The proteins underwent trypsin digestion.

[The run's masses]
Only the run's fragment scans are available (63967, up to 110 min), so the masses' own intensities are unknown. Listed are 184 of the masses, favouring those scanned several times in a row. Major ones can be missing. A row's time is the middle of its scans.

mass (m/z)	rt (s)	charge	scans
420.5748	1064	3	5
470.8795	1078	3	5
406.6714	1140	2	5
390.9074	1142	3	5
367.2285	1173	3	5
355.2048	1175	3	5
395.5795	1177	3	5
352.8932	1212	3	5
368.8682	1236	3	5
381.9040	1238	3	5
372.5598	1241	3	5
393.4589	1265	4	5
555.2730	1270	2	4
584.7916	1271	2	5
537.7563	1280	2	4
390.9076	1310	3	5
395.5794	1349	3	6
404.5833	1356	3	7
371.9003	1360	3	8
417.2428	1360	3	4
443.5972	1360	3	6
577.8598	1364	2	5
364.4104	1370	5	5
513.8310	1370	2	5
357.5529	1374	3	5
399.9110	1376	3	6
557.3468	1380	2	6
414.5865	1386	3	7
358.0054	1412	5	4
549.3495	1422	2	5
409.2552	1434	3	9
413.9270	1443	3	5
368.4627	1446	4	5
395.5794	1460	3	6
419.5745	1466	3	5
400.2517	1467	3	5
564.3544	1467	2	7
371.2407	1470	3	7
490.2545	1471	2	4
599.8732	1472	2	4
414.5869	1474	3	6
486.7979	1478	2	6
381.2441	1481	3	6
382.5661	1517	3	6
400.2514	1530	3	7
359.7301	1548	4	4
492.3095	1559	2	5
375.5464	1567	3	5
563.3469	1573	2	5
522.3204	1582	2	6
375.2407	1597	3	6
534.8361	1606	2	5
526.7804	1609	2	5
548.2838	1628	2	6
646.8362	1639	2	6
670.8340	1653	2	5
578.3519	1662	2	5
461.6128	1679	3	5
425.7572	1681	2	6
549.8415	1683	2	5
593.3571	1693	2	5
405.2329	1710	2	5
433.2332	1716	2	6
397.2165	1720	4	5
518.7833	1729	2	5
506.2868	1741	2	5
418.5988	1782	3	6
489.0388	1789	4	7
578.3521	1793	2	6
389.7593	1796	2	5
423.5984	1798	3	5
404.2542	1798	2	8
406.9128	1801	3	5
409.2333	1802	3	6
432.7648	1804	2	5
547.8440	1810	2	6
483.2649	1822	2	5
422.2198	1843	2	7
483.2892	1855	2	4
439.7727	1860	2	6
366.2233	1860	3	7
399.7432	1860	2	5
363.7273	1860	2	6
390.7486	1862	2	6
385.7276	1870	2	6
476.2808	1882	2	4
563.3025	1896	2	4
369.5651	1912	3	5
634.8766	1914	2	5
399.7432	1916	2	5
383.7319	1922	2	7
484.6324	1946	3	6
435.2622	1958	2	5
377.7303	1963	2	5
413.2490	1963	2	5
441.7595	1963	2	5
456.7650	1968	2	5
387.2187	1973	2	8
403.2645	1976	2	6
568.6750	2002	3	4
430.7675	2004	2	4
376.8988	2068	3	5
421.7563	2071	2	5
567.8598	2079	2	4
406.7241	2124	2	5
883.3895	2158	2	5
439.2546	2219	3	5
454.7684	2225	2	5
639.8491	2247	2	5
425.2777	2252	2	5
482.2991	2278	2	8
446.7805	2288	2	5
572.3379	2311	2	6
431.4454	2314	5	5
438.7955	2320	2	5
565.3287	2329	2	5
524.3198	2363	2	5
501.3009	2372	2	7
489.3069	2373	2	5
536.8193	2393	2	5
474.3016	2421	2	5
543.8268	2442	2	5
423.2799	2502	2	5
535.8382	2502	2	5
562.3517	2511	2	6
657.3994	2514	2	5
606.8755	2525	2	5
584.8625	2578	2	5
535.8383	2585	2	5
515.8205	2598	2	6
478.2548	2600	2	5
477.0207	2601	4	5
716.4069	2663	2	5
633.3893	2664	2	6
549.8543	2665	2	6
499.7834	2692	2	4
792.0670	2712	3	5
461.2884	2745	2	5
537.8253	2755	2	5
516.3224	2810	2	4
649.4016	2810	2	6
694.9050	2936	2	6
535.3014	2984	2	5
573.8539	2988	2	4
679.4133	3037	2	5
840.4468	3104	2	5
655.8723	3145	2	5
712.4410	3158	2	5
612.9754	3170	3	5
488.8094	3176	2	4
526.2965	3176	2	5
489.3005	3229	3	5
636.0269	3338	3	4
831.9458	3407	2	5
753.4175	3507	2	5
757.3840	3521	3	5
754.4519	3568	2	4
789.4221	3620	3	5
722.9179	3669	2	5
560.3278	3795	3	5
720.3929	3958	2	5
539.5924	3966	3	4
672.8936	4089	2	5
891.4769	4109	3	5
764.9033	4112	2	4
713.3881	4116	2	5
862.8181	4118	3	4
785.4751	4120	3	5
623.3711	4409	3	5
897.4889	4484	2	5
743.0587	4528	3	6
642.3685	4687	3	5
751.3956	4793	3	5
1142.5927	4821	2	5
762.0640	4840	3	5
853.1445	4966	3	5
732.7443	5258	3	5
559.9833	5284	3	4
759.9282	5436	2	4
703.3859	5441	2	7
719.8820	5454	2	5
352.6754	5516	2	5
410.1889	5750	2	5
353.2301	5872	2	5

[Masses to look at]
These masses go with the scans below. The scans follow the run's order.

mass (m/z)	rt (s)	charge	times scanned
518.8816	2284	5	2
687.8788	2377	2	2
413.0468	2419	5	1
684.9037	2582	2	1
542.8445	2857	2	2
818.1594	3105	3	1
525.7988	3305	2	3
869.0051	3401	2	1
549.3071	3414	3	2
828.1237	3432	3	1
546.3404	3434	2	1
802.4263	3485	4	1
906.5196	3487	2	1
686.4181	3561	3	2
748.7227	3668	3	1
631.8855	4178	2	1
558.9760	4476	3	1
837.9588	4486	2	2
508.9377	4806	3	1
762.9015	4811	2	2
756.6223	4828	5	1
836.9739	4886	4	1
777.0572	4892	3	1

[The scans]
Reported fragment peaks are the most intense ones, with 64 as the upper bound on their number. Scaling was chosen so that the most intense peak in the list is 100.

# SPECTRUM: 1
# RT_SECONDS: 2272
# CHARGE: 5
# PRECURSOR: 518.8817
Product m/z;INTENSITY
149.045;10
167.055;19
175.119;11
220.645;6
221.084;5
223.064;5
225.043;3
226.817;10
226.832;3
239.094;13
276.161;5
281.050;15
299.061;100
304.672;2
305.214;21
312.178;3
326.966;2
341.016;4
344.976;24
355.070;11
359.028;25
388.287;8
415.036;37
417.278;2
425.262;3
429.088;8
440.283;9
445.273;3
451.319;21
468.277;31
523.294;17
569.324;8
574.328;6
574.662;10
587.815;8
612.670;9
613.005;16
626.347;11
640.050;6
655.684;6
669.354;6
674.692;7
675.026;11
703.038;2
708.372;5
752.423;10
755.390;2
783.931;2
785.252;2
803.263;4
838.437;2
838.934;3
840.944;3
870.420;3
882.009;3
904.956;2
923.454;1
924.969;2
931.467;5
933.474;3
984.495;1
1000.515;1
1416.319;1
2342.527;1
Candidate: (tmtpro)-YTGEDNK(tmtpro)EHRPVMLHR
Confidence in the match: near certain, 99%
Runners-up: none found
Assignments: 175.119: y1, 305.214: intact tag, 312.178: y2, 425.262: y3, 440.283: a1, 468.277: b1, 523.294: y8 2+, 569.324: b2, 574.328: y11 3+, 574.662: y11 3+ iso1, 587.815: y9 2+, 612.670: y12 3+, 613.005: y12 3+ iso1, 626.347: b3, 655.684: y13 3+, 674.692: y14 3+, 675.026: y14 3+ iso1, 708.372: y15 3+, 752.423: y6, 755.390: b4, 870.420: b5

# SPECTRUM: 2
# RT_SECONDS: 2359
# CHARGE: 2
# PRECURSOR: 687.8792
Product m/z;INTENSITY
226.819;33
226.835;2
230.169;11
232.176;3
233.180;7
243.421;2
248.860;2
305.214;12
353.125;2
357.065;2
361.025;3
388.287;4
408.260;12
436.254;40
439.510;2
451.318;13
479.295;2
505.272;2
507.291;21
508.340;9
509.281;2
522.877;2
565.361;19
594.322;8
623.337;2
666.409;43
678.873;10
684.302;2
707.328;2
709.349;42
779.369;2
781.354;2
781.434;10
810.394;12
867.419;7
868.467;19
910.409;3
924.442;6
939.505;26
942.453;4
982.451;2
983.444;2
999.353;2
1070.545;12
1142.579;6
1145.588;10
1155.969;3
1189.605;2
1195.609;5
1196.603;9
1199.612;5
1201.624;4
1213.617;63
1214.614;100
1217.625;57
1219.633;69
Candidate: (tmtpro)-MASDTGGK(tmtpro)
Confidence in the match: near certain, 99%
Runners-up: none found
Assignments: 305.214: intact tag, 408.260: a1, 436.254: b1, 451.318: y1, 479.295: a2, 507.291: b2, 508.340: y2, 565.361: y3, 594.322: b3, 666.409: y4, 678.873: precursor-H2O 2+, 709.349: b4, 781.434: y5, 810.394: b5, 867.419: b6, 868.467: y6, 924.442: b7, 939.505: y7

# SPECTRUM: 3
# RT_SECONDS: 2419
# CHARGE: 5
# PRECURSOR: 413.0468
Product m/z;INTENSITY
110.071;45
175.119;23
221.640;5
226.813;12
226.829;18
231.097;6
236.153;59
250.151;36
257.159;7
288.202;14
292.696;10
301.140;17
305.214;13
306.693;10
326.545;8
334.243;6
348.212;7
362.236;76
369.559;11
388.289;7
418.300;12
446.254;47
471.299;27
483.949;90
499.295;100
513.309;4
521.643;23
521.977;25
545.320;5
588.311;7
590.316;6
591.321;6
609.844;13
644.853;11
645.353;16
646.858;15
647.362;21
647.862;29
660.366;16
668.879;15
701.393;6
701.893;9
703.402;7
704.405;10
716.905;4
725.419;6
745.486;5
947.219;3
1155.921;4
Candidate: (tmtpro)-GHILTEEDK(tmtpro)VRR
Confidence in the match: very likely, 90%
Runners-up: none found
Assignments: 110.071: imm(H), 175.119: y1, 231.097: TE internal, 250.151: b2 2+, 288.202: y4 3+, 305.214: intact tag, 306.693: b3 2+, 326.545: y5 3+, 334.243: a1, 362.236: b1, 369.559: y6 3+, 446.254: y8 3+, 471.299: a2, 483.949: y9 3+, 499.295: b2, 521.643: y10 3+, 521.977: y10 3+ iso1, 545.320: y6-NH3 2+, 609.844: y7-NH3 2+, 660.366: y8-NH3 2+, 668.879: y8 2+, 716.905: y9-NH3 2+, 725.419: y9 2+

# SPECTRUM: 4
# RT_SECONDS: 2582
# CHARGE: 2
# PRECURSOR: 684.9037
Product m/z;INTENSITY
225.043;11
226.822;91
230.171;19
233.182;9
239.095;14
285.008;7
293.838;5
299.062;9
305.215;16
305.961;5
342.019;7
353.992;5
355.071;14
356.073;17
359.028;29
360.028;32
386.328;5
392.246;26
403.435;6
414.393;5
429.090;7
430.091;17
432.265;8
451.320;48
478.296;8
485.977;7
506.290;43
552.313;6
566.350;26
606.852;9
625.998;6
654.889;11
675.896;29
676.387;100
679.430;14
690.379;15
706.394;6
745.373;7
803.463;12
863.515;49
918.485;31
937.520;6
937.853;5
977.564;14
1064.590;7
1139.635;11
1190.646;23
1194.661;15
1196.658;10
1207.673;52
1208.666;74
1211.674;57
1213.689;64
Candidate: (tmtpro)-SNPSLDK(tmtpro)
Confidence in the match: likely, 65%
Runners-up: none found
Assignments: 305.215: intact tag, 392.246: b1, 432.265: y5 2+, 451.320: y1, 478.296: a2, 506.290: b2, 566.350: y2, 675.896: precursor-H2O 2+, 676.387: precursor-NH3 2+, 679.430: y3, 690.379: b4, 803.463: b5, 863.515: y5, 918.485: b6, 977.564: y6

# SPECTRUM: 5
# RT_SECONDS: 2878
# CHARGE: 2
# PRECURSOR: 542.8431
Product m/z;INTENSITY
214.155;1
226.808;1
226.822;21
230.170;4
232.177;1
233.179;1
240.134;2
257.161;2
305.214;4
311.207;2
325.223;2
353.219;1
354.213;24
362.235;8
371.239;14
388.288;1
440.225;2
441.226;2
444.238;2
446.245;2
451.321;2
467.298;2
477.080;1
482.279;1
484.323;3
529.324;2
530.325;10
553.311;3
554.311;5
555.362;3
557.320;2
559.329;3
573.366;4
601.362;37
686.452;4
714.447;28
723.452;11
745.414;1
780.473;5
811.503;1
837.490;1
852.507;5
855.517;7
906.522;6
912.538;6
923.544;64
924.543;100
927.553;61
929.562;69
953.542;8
Candidate: (tmtpro)-GPAAIPVR
Confidence in the match: near certain, 99%
Runners-up: none found
Assignments: 240.134: PAA internal, 257.161: y2-NH3, 305.214: intact tag, 353.219: PAAI internal, 354.213: y3-NH3, 362.235: b1, 371.239: y3, 467.298: y4-NH3, 484.323: y4, 530.325: b3, 555.362: y5, 573.366: a4, 601.362: b4, 686.452: a5, 714.447: b5, 723.452: y7, 811.503: b6

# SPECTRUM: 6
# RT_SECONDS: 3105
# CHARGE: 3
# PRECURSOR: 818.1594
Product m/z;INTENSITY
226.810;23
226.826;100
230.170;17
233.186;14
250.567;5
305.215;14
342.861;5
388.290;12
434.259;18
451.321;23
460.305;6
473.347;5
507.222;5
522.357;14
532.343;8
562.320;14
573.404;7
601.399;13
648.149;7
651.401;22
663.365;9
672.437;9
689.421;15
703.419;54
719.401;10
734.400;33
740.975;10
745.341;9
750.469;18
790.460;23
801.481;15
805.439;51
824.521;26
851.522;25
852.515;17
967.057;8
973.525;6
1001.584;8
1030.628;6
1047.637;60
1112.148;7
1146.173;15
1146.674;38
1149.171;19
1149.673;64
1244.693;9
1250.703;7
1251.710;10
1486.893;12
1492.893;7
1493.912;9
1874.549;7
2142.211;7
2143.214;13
Candidate: (tmtpro)-EQTAAPAK(tmtpro)PVTVEAK(tmtpro)
Confidence in the match: near certain, 99%
Runners-up: none found
Assignments: 305.215: intact tag, 434.259: b1, 451.321: y1, 522.357: y2, 562.320: b2, 601.399: PAK(tmtpro) internal, 651.401: y3, 663.365: b3, 672.437: APAK(tmtpro) internal, 703.419: b8 2+, 734.400: b4, 750.469: y4, 801.481: b10 2+, 805.439: b5, 824.521: y10 2+, 851.522: y5, 973.525: b7, 1001.584: b14 2+, 1047.637: y7

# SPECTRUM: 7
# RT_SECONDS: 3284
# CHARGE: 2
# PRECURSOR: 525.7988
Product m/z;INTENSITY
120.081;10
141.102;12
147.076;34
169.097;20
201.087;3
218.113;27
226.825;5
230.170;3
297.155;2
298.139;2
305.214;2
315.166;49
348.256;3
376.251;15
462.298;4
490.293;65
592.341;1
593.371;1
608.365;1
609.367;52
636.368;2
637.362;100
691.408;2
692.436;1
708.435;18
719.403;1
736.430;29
Candidate: (tmtpro)-ANFVPAQ
Confidence in the match: near certain, 99%
Runners-up: none found
Assignments: 120.081: imm(F), 141.102: PA-CO internal, 147.076: y1, 169.097: PA internal, 201.087: y2-NH3, 218.113: y2, 297.155: y3-H2O, 298.139: y3-NH3, 305.214: intact tag, 315.166: y3, 348.256: a1, 376.251: b1, 462.298: a2, 490.293: b2, 609.367: a3, 637.362: b3, 708.435: a4, 719.403: b4-NH3, 736.430: b4

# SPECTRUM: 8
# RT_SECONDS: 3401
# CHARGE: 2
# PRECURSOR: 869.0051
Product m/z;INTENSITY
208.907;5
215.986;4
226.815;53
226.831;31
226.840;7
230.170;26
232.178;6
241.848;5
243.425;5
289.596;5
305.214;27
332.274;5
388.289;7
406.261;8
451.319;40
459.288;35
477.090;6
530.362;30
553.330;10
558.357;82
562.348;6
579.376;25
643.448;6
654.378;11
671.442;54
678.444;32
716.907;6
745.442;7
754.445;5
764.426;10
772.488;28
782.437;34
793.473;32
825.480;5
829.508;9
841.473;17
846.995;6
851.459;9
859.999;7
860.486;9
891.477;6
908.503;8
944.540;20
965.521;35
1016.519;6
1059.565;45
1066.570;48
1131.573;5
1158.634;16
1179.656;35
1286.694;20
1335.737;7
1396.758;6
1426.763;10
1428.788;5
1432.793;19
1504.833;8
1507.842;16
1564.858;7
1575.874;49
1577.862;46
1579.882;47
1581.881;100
Candidate: unassigned

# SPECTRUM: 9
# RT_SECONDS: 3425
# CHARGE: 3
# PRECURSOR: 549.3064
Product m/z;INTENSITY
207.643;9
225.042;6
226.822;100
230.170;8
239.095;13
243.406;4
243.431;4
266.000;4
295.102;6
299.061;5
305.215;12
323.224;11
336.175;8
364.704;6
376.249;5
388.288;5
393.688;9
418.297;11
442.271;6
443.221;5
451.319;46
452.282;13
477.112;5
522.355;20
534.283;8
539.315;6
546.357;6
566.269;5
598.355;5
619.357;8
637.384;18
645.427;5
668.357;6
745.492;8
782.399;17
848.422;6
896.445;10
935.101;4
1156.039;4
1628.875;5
Candidate: (tmtpro)-FSENNLDAK(tmtpro)
Confidence in the match: near certain, 99%
Runners-up: none found
Assignments: 305.215: intact tag, 451.319: y1, 452.282: b1, 522.355: y2, 539.315: b2, 637.384: y3, 668.357: b3, 782.399: b4, 896.445: b5

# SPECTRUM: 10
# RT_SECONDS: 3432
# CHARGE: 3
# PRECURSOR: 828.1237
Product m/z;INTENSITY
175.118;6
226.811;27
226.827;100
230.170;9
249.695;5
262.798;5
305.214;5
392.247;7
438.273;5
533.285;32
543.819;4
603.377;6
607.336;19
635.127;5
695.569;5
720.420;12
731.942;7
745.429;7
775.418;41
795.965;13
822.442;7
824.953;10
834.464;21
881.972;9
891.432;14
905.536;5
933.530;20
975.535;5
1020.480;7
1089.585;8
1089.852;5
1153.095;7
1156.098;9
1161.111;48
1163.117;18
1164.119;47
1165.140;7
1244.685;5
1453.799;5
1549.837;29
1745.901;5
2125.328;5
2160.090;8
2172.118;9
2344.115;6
Candidate: (tmtpro)-STNINVPK(tmtpro)EATADQVMR
Confidence in the match: near certain, 99%
Runners-up: none found
Assignments: 175.118: y1, 305.214: intact tag, 392.247: b1, 533.285: y4, 607.336: b3, 720.420: b4, 731.942: b8 2+, 775.418: y11 2+, 822.442: precursor-NH3 3+, 824.953: y12 2+, 834.464: b5, 881.972: y13 2+, 891.432: y8, 905.536: a6, 933.530: b6, 975.535: b13 2+, 1020.480: y9, 1549.837: y11, 1745.901: y13-NH3

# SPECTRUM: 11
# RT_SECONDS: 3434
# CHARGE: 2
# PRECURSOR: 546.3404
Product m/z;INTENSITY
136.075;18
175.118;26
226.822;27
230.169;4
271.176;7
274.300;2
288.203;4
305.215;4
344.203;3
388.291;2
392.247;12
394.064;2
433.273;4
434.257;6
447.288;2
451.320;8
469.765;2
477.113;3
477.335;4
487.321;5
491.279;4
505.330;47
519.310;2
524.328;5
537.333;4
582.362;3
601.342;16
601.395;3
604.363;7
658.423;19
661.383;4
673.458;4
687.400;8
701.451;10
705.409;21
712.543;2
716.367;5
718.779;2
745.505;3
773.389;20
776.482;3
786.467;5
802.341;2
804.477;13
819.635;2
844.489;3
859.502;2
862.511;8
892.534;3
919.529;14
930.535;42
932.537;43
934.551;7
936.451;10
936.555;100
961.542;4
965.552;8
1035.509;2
Candidate: (tmtpro)-EGLTVLR
Confidence in the match: very likely, 85%
Runners-up: none found
Assignments: 175.118: y1, 271.176: y2-NH3, 288.203: y2, 305.215: intact tag, 434.257: b1, 491.279: b2, 537.333: precursor-H2O 2+, 604.363: b3, 658.423: y6, 687.400: b4-H2O, 705.409: b4, 776.482: a5, 786.467: b5-H2O, 804.477: b5

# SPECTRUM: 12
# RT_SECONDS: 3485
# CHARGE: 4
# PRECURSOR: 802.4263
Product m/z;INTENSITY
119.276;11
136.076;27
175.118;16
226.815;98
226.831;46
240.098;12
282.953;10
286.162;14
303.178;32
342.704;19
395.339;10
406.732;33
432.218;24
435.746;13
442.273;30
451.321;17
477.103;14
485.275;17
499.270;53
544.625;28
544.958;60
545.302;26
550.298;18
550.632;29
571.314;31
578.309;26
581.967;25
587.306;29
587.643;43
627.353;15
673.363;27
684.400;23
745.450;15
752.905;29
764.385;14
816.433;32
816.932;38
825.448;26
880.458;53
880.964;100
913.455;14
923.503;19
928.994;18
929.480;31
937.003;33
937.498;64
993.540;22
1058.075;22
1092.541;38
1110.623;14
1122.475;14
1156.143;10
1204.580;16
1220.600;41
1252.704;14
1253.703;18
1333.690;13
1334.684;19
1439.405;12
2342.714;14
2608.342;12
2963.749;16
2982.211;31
Candidate: (tmtpro)-HELQGQIAAHNQQIIQYQQQIEQR via the M+1 peak
Confidence in the match: near certain, 99%
Runners-up: none found
Assignments: 136.076: imm(Y), 175.118: y1, 286.162: b2 2+, 303.178: y2, 342.704: b3 2+, 406.732: b4 2+, 432.218: y3, 442.273: b1, 499.270: b6 2+, 544.625: b12 3+, 544.958: b12 3+ iso1, 545.302: y4, 571.314: b2, 587.306: b13 3+, 587.643: b13 3+ iso1, 673.363: y5, 684.400: b3, 816.433: b12 2+, 816.932: b12 2+ iso1, 880.458: b13 2+, 880.964: b13 2+ iso1, 929.480: y7, 937.003: b14 2+, 937.498: b14 2+ iso1, 993.540: b15 2+, 1092.541: y8, 1110.623: b7, 1220.600: y9, 1252.704: b9, 1253.703: b9 iso1, 1333.690: y10, 1334.684: y10 iso1

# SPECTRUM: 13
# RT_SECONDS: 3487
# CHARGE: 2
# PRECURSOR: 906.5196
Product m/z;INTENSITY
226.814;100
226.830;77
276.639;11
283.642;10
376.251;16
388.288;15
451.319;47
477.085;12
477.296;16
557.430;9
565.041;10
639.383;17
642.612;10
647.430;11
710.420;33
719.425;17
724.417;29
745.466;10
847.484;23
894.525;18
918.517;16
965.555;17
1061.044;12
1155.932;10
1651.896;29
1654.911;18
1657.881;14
Candidate: (tmtpro)-ATLEQAGLSADK(tmtpro)
Confidence in the match: near certain, 99%
Runners-up: none found
Assignments: 376.251: b1, 451.319: y1, 477.296: b2, 719.425: b4, 724.417: y4, 847.484: b5, 894.525: y6, 918.517: b6, 965.555: y7

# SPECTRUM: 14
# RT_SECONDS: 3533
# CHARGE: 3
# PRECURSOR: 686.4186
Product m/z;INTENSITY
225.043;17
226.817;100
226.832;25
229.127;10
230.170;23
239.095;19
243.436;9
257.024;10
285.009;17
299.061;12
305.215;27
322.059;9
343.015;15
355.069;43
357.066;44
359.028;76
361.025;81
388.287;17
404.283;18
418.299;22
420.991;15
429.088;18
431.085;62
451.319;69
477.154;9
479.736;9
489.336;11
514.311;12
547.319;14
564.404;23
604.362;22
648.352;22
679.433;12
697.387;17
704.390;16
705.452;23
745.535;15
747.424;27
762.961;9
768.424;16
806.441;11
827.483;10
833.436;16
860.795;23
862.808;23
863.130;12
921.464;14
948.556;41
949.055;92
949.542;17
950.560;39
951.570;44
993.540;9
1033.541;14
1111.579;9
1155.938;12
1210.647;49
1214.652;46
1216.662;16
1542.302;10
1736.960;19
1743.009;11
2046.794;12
Candidate: (tmtpro)-VEDGQIK(tmtpro)DLK(tmtpro)
Confidence in the match: very likely, 90%
Runners-up: none found
Assignments: 305.215: intact tag, 404.283: b1, 451.319: y1, 564.404: y2, 648.352: b3, 679.433: y3, 705.452: y7 2+, 747.424: b8 2+, 762.961: y8 2+, 827.483: y9 2+, 833.436: b5

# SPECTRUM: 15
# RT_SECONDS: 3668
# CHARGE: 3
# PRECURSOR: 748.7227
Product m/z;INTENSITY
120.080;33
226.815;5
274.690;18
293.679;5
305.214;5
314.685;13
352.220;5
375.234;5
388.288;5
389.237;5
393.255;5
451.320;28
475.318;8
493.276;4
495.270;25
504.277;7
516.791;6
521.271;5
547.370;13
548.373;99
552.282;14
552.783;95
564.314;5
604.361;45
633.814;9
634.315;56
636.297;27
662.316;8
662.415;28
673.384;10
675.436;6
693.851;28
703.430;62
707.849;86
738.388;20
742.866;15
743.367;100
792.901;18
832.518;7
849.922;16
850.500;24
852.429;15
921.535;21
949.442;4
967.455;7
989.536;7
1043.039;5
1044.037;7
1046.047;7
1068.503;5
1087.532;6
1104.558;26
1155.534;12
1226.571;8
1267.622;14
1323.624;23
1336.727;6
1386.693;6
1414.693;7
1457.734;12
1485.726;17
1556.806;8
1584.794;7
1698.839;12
Candidate: (tmtpro)-GIEVFAPASTDNPHEVTR
Confidence in the match: near certain, 99%
Runners-up: none found
Assignments: 120.080: imm(F), 305.214: intact tag, 375.234: y3, 475.318: b2, 504.277: y4, 604.361: b3, 662.316: y12 2+, 675.436: a4, 703.430: b4, 738.388: y6, 850.500: b5, 852.429: y7, 921.535: b6, 949.442: y8-H2O, 967.455: y8, 1068.503: y9, 1155.534: y10, 1226.571: y11, 1323.624: y12
Probably mixed in: (tmtpro)-RLENGDDYFAVNPK(tmtpro) [z=3] - 451.320: y1, 548.373: y2, 662.415: y3, 832.518: y5, 989.536: b6, 1104.558: b7, 1267.622: b8, 1414.693: b9, 1485.726: b10, 1584.794: b11, 1698.839: b12

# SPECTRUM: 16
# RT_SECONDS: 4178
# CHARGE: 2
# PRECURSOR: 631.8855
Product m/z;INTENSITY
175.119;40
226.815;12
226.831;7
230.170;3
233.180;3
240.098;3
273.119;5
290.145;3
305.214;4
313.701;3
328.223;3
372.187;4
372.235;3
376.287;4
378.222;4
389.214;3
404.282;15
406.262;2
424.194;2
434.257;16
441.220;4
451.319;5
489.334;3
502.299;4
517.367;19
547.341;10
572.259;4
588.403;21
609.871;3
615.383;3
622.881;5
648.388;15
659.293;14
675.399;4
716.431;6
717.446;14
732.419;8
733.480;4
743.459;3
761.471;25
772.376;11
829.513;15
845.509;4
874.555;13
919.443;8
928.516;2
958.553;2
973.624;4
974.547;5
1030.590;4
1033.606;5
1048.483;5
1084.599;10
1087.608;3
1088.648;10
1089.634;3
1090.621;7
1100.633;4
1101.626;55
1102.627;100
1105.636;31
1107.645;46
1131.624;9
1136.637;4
Candidate: (tmtpro)-EITLIVDR
Confidence in the match: near certain, 99%
Runners-up: none found
Assignments: 175.119: y1, 273.119: y2-NH3, 290.145: y2, 305.214: intact tag, 328.223: ITL internal, 372.187: y3-NH3, 389.214: y3, 406.262: a1, 434.257: b1, 502.299: y4, 547.341: b2, 615.383: y5, 622.881: precursor-H2O 2+, 648.388: b3, 716.431: y6, 733.480: a4, 743.459: b4-H2O, 761.471: b4, 829.513: y7, 874.555: b5, 973.624: b6, 1088.648: b7
Probably mixed in: (tmtpro)-VLAEQEFLSMHER [z=3] - 441.220: y3, 517.367: b2, 572.259: y4, 588.403: b3, 659.293: y5, 717.446: b4, 772.376: y6, 845.509: b5, 919.443: y7, 974.547: b6, 1048.483: y8

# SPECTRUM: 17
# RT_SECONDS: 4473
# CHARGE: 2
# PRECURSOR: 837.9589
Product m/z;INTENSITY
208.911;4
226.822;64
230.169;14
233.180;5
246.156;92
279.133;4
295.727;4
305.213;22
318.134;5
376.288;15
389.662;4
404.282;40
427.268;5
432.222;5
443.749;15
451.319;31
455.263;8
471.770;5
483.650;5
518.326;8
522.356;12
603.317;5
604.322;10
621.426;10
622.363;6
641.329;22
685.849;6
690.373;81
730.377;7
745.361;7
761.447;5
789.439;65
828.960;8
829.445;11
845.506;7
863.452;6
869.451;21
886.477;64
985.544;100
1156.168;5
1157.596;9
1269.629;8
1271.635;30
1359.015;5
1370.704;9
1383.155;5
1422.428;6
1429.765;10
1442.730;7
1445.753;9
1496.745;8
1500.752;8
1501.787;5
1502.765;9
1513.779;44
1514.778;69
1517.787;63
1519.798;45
Candidate: (tmtpro)-VNGDVPPFLADAR
Confidence in the match: near certain, 99%
Runners-up: none found
Assignments: 246.156: y2, 305.213: intact tag, 376.288: a1, 404.282: b1, 432.222: y4, 455.263: PPFL internal, 518.326: b2, 641.329: PPFLAD internal, 690.373: b4, 761.447: a5, 789.439: b5, 828.960: precursor-H2O 2+, 829.445: precursor-NH3 2+, 869.451: y8-NH3, 886.477: y8, 985.544: y9, 1157.596: y11, 1271.635: y12, 1429.765: b11

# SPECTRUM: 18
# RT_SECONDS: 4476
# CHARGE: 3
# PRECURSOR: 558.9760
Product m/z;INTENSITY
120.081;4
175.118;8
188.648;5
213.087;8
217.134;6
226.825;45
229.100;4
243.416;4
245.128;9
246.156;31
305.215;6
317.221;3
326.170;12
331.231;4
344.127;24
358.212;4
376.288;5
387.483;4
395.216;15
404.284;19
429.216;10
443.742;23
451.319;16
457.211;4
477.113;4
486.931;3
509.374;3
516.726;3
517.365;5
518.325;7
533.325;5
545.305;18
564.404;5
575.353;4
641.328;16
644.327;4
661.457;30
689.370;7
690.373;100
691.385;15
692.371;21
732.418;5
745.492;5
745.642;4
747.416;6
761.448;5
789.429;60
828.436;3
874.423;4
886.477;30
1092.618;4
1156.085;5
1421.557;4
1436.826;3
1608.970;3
Same neutral mass as scan 17, at another charge and at about the same time. Shared peaks include that scan's b1, b2, b4, y2 and y8.
Candidate: (tmtpro)-VNGDVPPFLADAR
Confidence in the match: near certain, 99%
Runners-up: none found
Assignments: 120.081: imm(F), 175.118: y1, 217.134: PF-CO internal, 245.128: PF internal, 246.156: y2, 305.215: intact tag, 358.212: PFL internal, 376.288: a1, 395.216: y7 2+, 404.284: b1, 443.742: y8 2+, 518.325: b2, 545.305: y5, 641.328: PPFLAD internal, 690.373: b4, 692.371: y6, 886.477: y8

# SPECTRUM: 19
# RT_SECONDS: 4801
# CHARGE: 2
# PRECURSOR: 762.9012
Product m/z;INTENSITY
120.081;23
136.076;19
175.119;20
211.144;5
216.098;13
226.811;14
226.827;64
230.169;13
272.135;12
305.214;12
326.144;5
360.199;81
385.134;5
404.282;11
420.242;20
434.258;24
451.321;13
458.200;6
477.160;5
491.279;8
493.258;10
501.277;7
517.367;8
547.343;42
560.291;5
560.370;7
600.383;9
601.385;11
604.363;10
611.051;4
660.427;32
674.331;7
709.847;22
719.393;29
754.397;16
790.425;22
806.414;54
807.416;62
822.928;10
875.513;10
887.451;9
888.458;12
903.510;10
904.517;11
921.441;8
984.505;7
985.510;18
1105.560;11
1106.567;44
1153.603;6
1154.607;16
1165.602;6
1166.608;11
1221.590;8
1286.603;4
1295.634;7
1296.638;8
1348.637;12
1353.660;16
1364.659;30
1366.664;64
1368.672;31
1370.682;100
Candidate: (tmtpro)-DAIDALFDANR
Confidence in the match: near certain, 99%
Runners-up: none found
Assignments: 120.081: imm(F), 175.119: y1, 272.135: y2-NH3, 305.214: intact tag, 360.199: y3, 420.242: b1, 458.200: y4-NH3, 491.279: b2, 604.363: b3, 719.393: b4, 790.425: b5, 806.414: y7, 875.513: a6, 903.510: b6, 904.517: b6 iso1, 921.441: y8, 1105.560: y10, 1165.602: b8

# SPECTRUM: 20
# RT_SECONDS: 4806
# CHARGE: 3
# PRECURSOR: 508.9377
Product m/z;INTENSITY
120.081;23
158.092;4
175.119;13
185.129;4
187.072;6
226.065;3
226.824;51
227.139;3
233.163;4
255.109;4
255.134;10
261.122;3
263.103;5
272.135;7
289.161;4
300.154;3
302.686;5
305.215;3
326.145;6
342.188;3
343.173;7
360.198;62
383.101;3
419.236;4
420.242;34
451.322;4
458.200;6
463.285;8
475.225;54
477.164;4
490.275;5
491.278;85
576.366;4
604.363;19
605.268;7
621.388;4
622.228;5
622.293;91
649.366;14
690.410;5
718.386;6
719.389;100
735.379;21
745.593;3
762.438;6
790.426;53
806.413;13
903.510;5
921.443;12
Same neutral mass as scan 19, at another charge and at about the same time. The peaks in common include that scan's b3, b4, b5, b6, y1, y3, y7 and y8.
Candidate: (tmtpro)-DAIDALFDANR
Confidence in the match: near certain, 99%
Runners-up: none found
Assignments: 120.081: imm(F), 158.092: y1-NH3, 175.119: y1, 185.129: AI internal, 187.072: DA internal, 263.103: FD internal, 272.135: y2-NH3, 289.161: y2, 300.154: AID internal, 305.215: intact tag, 342.188: y3-H2O, 343.173: y3-NH3, 360.198: y3, 420.242: b1, 458.200: y4-NH3, 463.285: a2, 475.225: y4, 491.278: b2, 576.366: a3, 604.363: b3, 605.268: y5-NH3, 622.293: y5, 719.389: b4, 735.379: y6, 790.426: b5, 806.413: y7, 903.510: b6, 921.443: y8

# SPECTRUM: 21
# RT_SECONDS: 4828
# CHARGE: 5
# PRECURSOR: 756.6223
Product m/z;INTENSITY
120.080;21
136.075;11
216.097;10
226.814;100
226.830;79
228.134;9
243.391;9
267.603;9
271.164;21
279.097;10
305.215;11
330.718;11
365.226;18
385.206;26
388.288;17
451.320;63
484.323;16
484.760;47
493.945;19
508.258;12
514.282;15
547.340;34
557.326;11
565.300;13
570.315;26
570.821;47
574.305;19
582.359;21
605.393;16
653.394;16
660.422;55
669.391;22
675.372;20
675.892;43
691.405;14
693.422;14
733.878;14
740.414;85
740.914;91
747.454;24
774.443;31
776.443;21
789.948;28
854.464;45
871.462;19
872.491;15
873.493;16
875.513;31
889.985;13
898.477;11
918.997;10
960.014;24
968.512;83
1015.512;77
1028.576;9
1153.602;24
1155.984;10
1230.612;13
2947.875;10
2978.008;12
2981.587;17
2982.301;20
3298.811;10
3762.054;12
Candidate: (tmtpro)-VREHSNLPIEVEAGTVEDVK(tmtpro)EAVAM(ox)K(tmtpro)
Confidence in the match: very likely, 90%
Runners-up: none found
Assignments: 305.215: intact tag, 451.320: y1, 493.945: b10 3+, 514.282: b6 2+, 570.821: b7 2+, 605.393: y3-CH4SO, 669.391: y3, 675.892: b9 2+, 740.414: b10 2+, 740.914: b10 2+ iso1, 776.443: EDVK(tmtpro) internal, 789.948: b11 2+, 854.464: b12 2+, 872.491: y10 2+, 889.985: b13 2+, 960.014: b15-H2O 2+

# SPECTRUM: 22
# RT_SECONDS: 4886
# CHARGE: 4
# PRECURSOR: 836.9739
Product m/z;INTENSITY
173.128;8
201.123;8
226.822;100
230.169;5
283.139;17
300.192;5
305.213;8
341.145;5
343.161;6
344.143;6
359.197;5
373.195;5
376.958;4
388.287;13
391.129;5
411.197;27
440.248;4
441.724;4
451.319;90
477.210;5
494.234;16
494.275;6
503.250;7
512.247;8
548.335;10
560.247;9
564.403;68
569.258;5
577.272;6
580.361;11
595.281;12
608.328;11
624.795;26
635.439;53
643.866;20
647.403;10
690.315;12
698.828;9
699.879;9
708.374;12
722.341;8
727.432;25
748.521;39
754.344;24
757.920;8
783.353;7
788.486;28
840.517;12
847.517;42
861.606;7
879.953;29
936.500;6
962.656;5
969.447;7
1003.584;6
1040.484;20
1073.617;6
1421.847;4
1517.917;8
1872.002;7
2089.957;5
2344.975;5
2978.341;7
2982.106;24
Candidate: SLVDK(tmtpro)PENVEVDEIPGQQTTLLALK(tmtpro)
Confidence in the match: near certain, 99%
Runners-up: none found
Assignments: 173.128: a2, 201.123: b2, 283.139: PGQ internal, 300.192: b3, 305.213: intact tag, 341.145: PEN internal, 343.161: ENV internal, 344.143: EVD internal, 411.197: PGQQ internal, 451.319: y1, 512.247: PGQQT internal, 548.335: DK(tmtpro) internal, 564.403: y2, 569.258: PENVE internal, 635.439: y3, 643.866: b9 2+, 647.403: VDK(tmtpro) internal, 699.879: b10-NH3 2+, 748.521: y4, 757.920: b11 2+, 847.517: b5, 861.606: y5, 879.953: b13 2+, 936.500: b14 2+, 962.656: y6, 1073.617: b7, 1872.002: b14

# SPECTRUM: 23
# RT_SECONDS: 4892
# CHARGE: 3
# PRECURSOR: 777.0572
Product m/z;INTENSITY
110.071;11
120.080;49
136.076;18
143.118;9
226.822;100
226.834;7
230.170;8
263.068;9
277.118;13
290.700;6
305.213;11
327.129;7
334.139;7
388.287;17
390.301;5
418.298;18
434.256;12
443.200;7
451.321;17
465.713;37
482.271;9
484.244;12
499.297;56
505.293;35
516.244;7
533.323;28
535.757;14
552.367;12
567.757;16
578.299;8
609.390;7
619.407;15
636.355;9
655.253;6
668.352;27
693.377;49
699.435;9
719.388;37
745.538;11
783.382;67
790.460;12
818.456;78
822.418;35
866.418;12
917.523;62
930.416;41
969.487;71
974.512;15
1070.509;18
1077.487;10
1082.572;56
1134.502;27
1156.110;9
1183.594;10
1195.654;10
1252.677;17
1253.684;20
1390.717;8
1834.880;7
Candidate: (tmtpro)-EAYDM(ox)FGIIFEGHPNLR
Confidence in the match: near certain, 99%
Runners-up: none found
Assignments: 110.071: imm(H), 120.080: imm(F), 136.076: imm(Y), 263.068: DM(ox) internal, 277.118: FE internal, 305.213: intact tag, 334.139: FEG internal, 434.256: b1, 482.271: y4-NH3, 499.297: y4, 505.293: b2, 636.355: y5, 668.352: b3, 693.377: y6, 783.382: b4, 822.418: y7, 866.418: b5-CH4SO, 930.416: b5, 969.487: y8, 1070.509: b7-CH4SO, 1077.487: b6, 1082.572: y9, 1134.502: b7, 1183.594: b8-CH4SO, 1195.654: y10, 1252.677: y11, 1253.684: y11 iso1

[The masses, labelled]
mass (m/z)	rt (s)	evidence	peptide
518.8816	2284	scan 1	(tmtpro)-YTGEDNK(tmtpro)EHRPVMLHR
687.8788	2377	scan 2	(tmtpro)-MASDTGGK(tmtpro)
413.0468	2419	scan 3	(tmtpro)-GHILTEEDK(tmtpro)VRR
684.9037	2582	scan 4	(tmtpro)-SNPSLDK(tmtpro) (uncertain)
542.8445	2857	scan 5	(tmtpro)-GPAAIPVR
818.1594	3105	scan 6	(tmtpro)-EQTAAPAK(tmtpro)PVTVEAK(tmtpro)
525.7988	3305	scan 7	(tmtpro)-ANFVPAQ
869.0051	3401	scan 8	unknown
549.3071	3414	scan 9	(tmtpro)-FSENNLDAK(tmtpro)
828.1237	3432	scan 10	(tmtpro)-STNINVPK(tmtpro)EATADQVMR
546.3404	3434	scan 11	(tmtpro)-EGLTVLR
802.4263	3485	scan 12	(tmtpro)-HELQGQIAAHNQQIIQYQQQIEQR via the M+1 peak
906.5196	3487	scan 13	(tmtpro)-ATLEQAGLSADK(tmtpro)
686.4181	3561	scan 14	(tmtpro)-VEDGQIK(tmtpro)DLK(tmtpro)
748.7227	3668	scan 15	(tmtpro)-GIEVFAPASTDNPHEVTR
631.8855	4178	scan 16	(tmtpro)-EITLIVDR
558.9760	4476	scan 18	(tmtpro)-VNGDVPPFLADAR
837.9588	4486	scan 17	(tmtpro)-VNGDVPPFLADAR
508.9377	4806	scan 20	(tmtpro)-DAIDALFDANR
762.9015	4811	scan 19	(tmtpro)-DAIDALFDANR
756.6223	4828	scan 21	(tmtpro)-VREHSNLPIEVEAGTVEDVK(tmtpro)EAVAM(ox)K(tmtpro)
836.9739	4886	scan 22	SLVDK(tmtpro)PENVEVDEIPGQQTTLLALK(tmtpro)
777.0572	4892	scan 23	(tmtpro)-EAYDM(ox)FGIIFEGHPNLR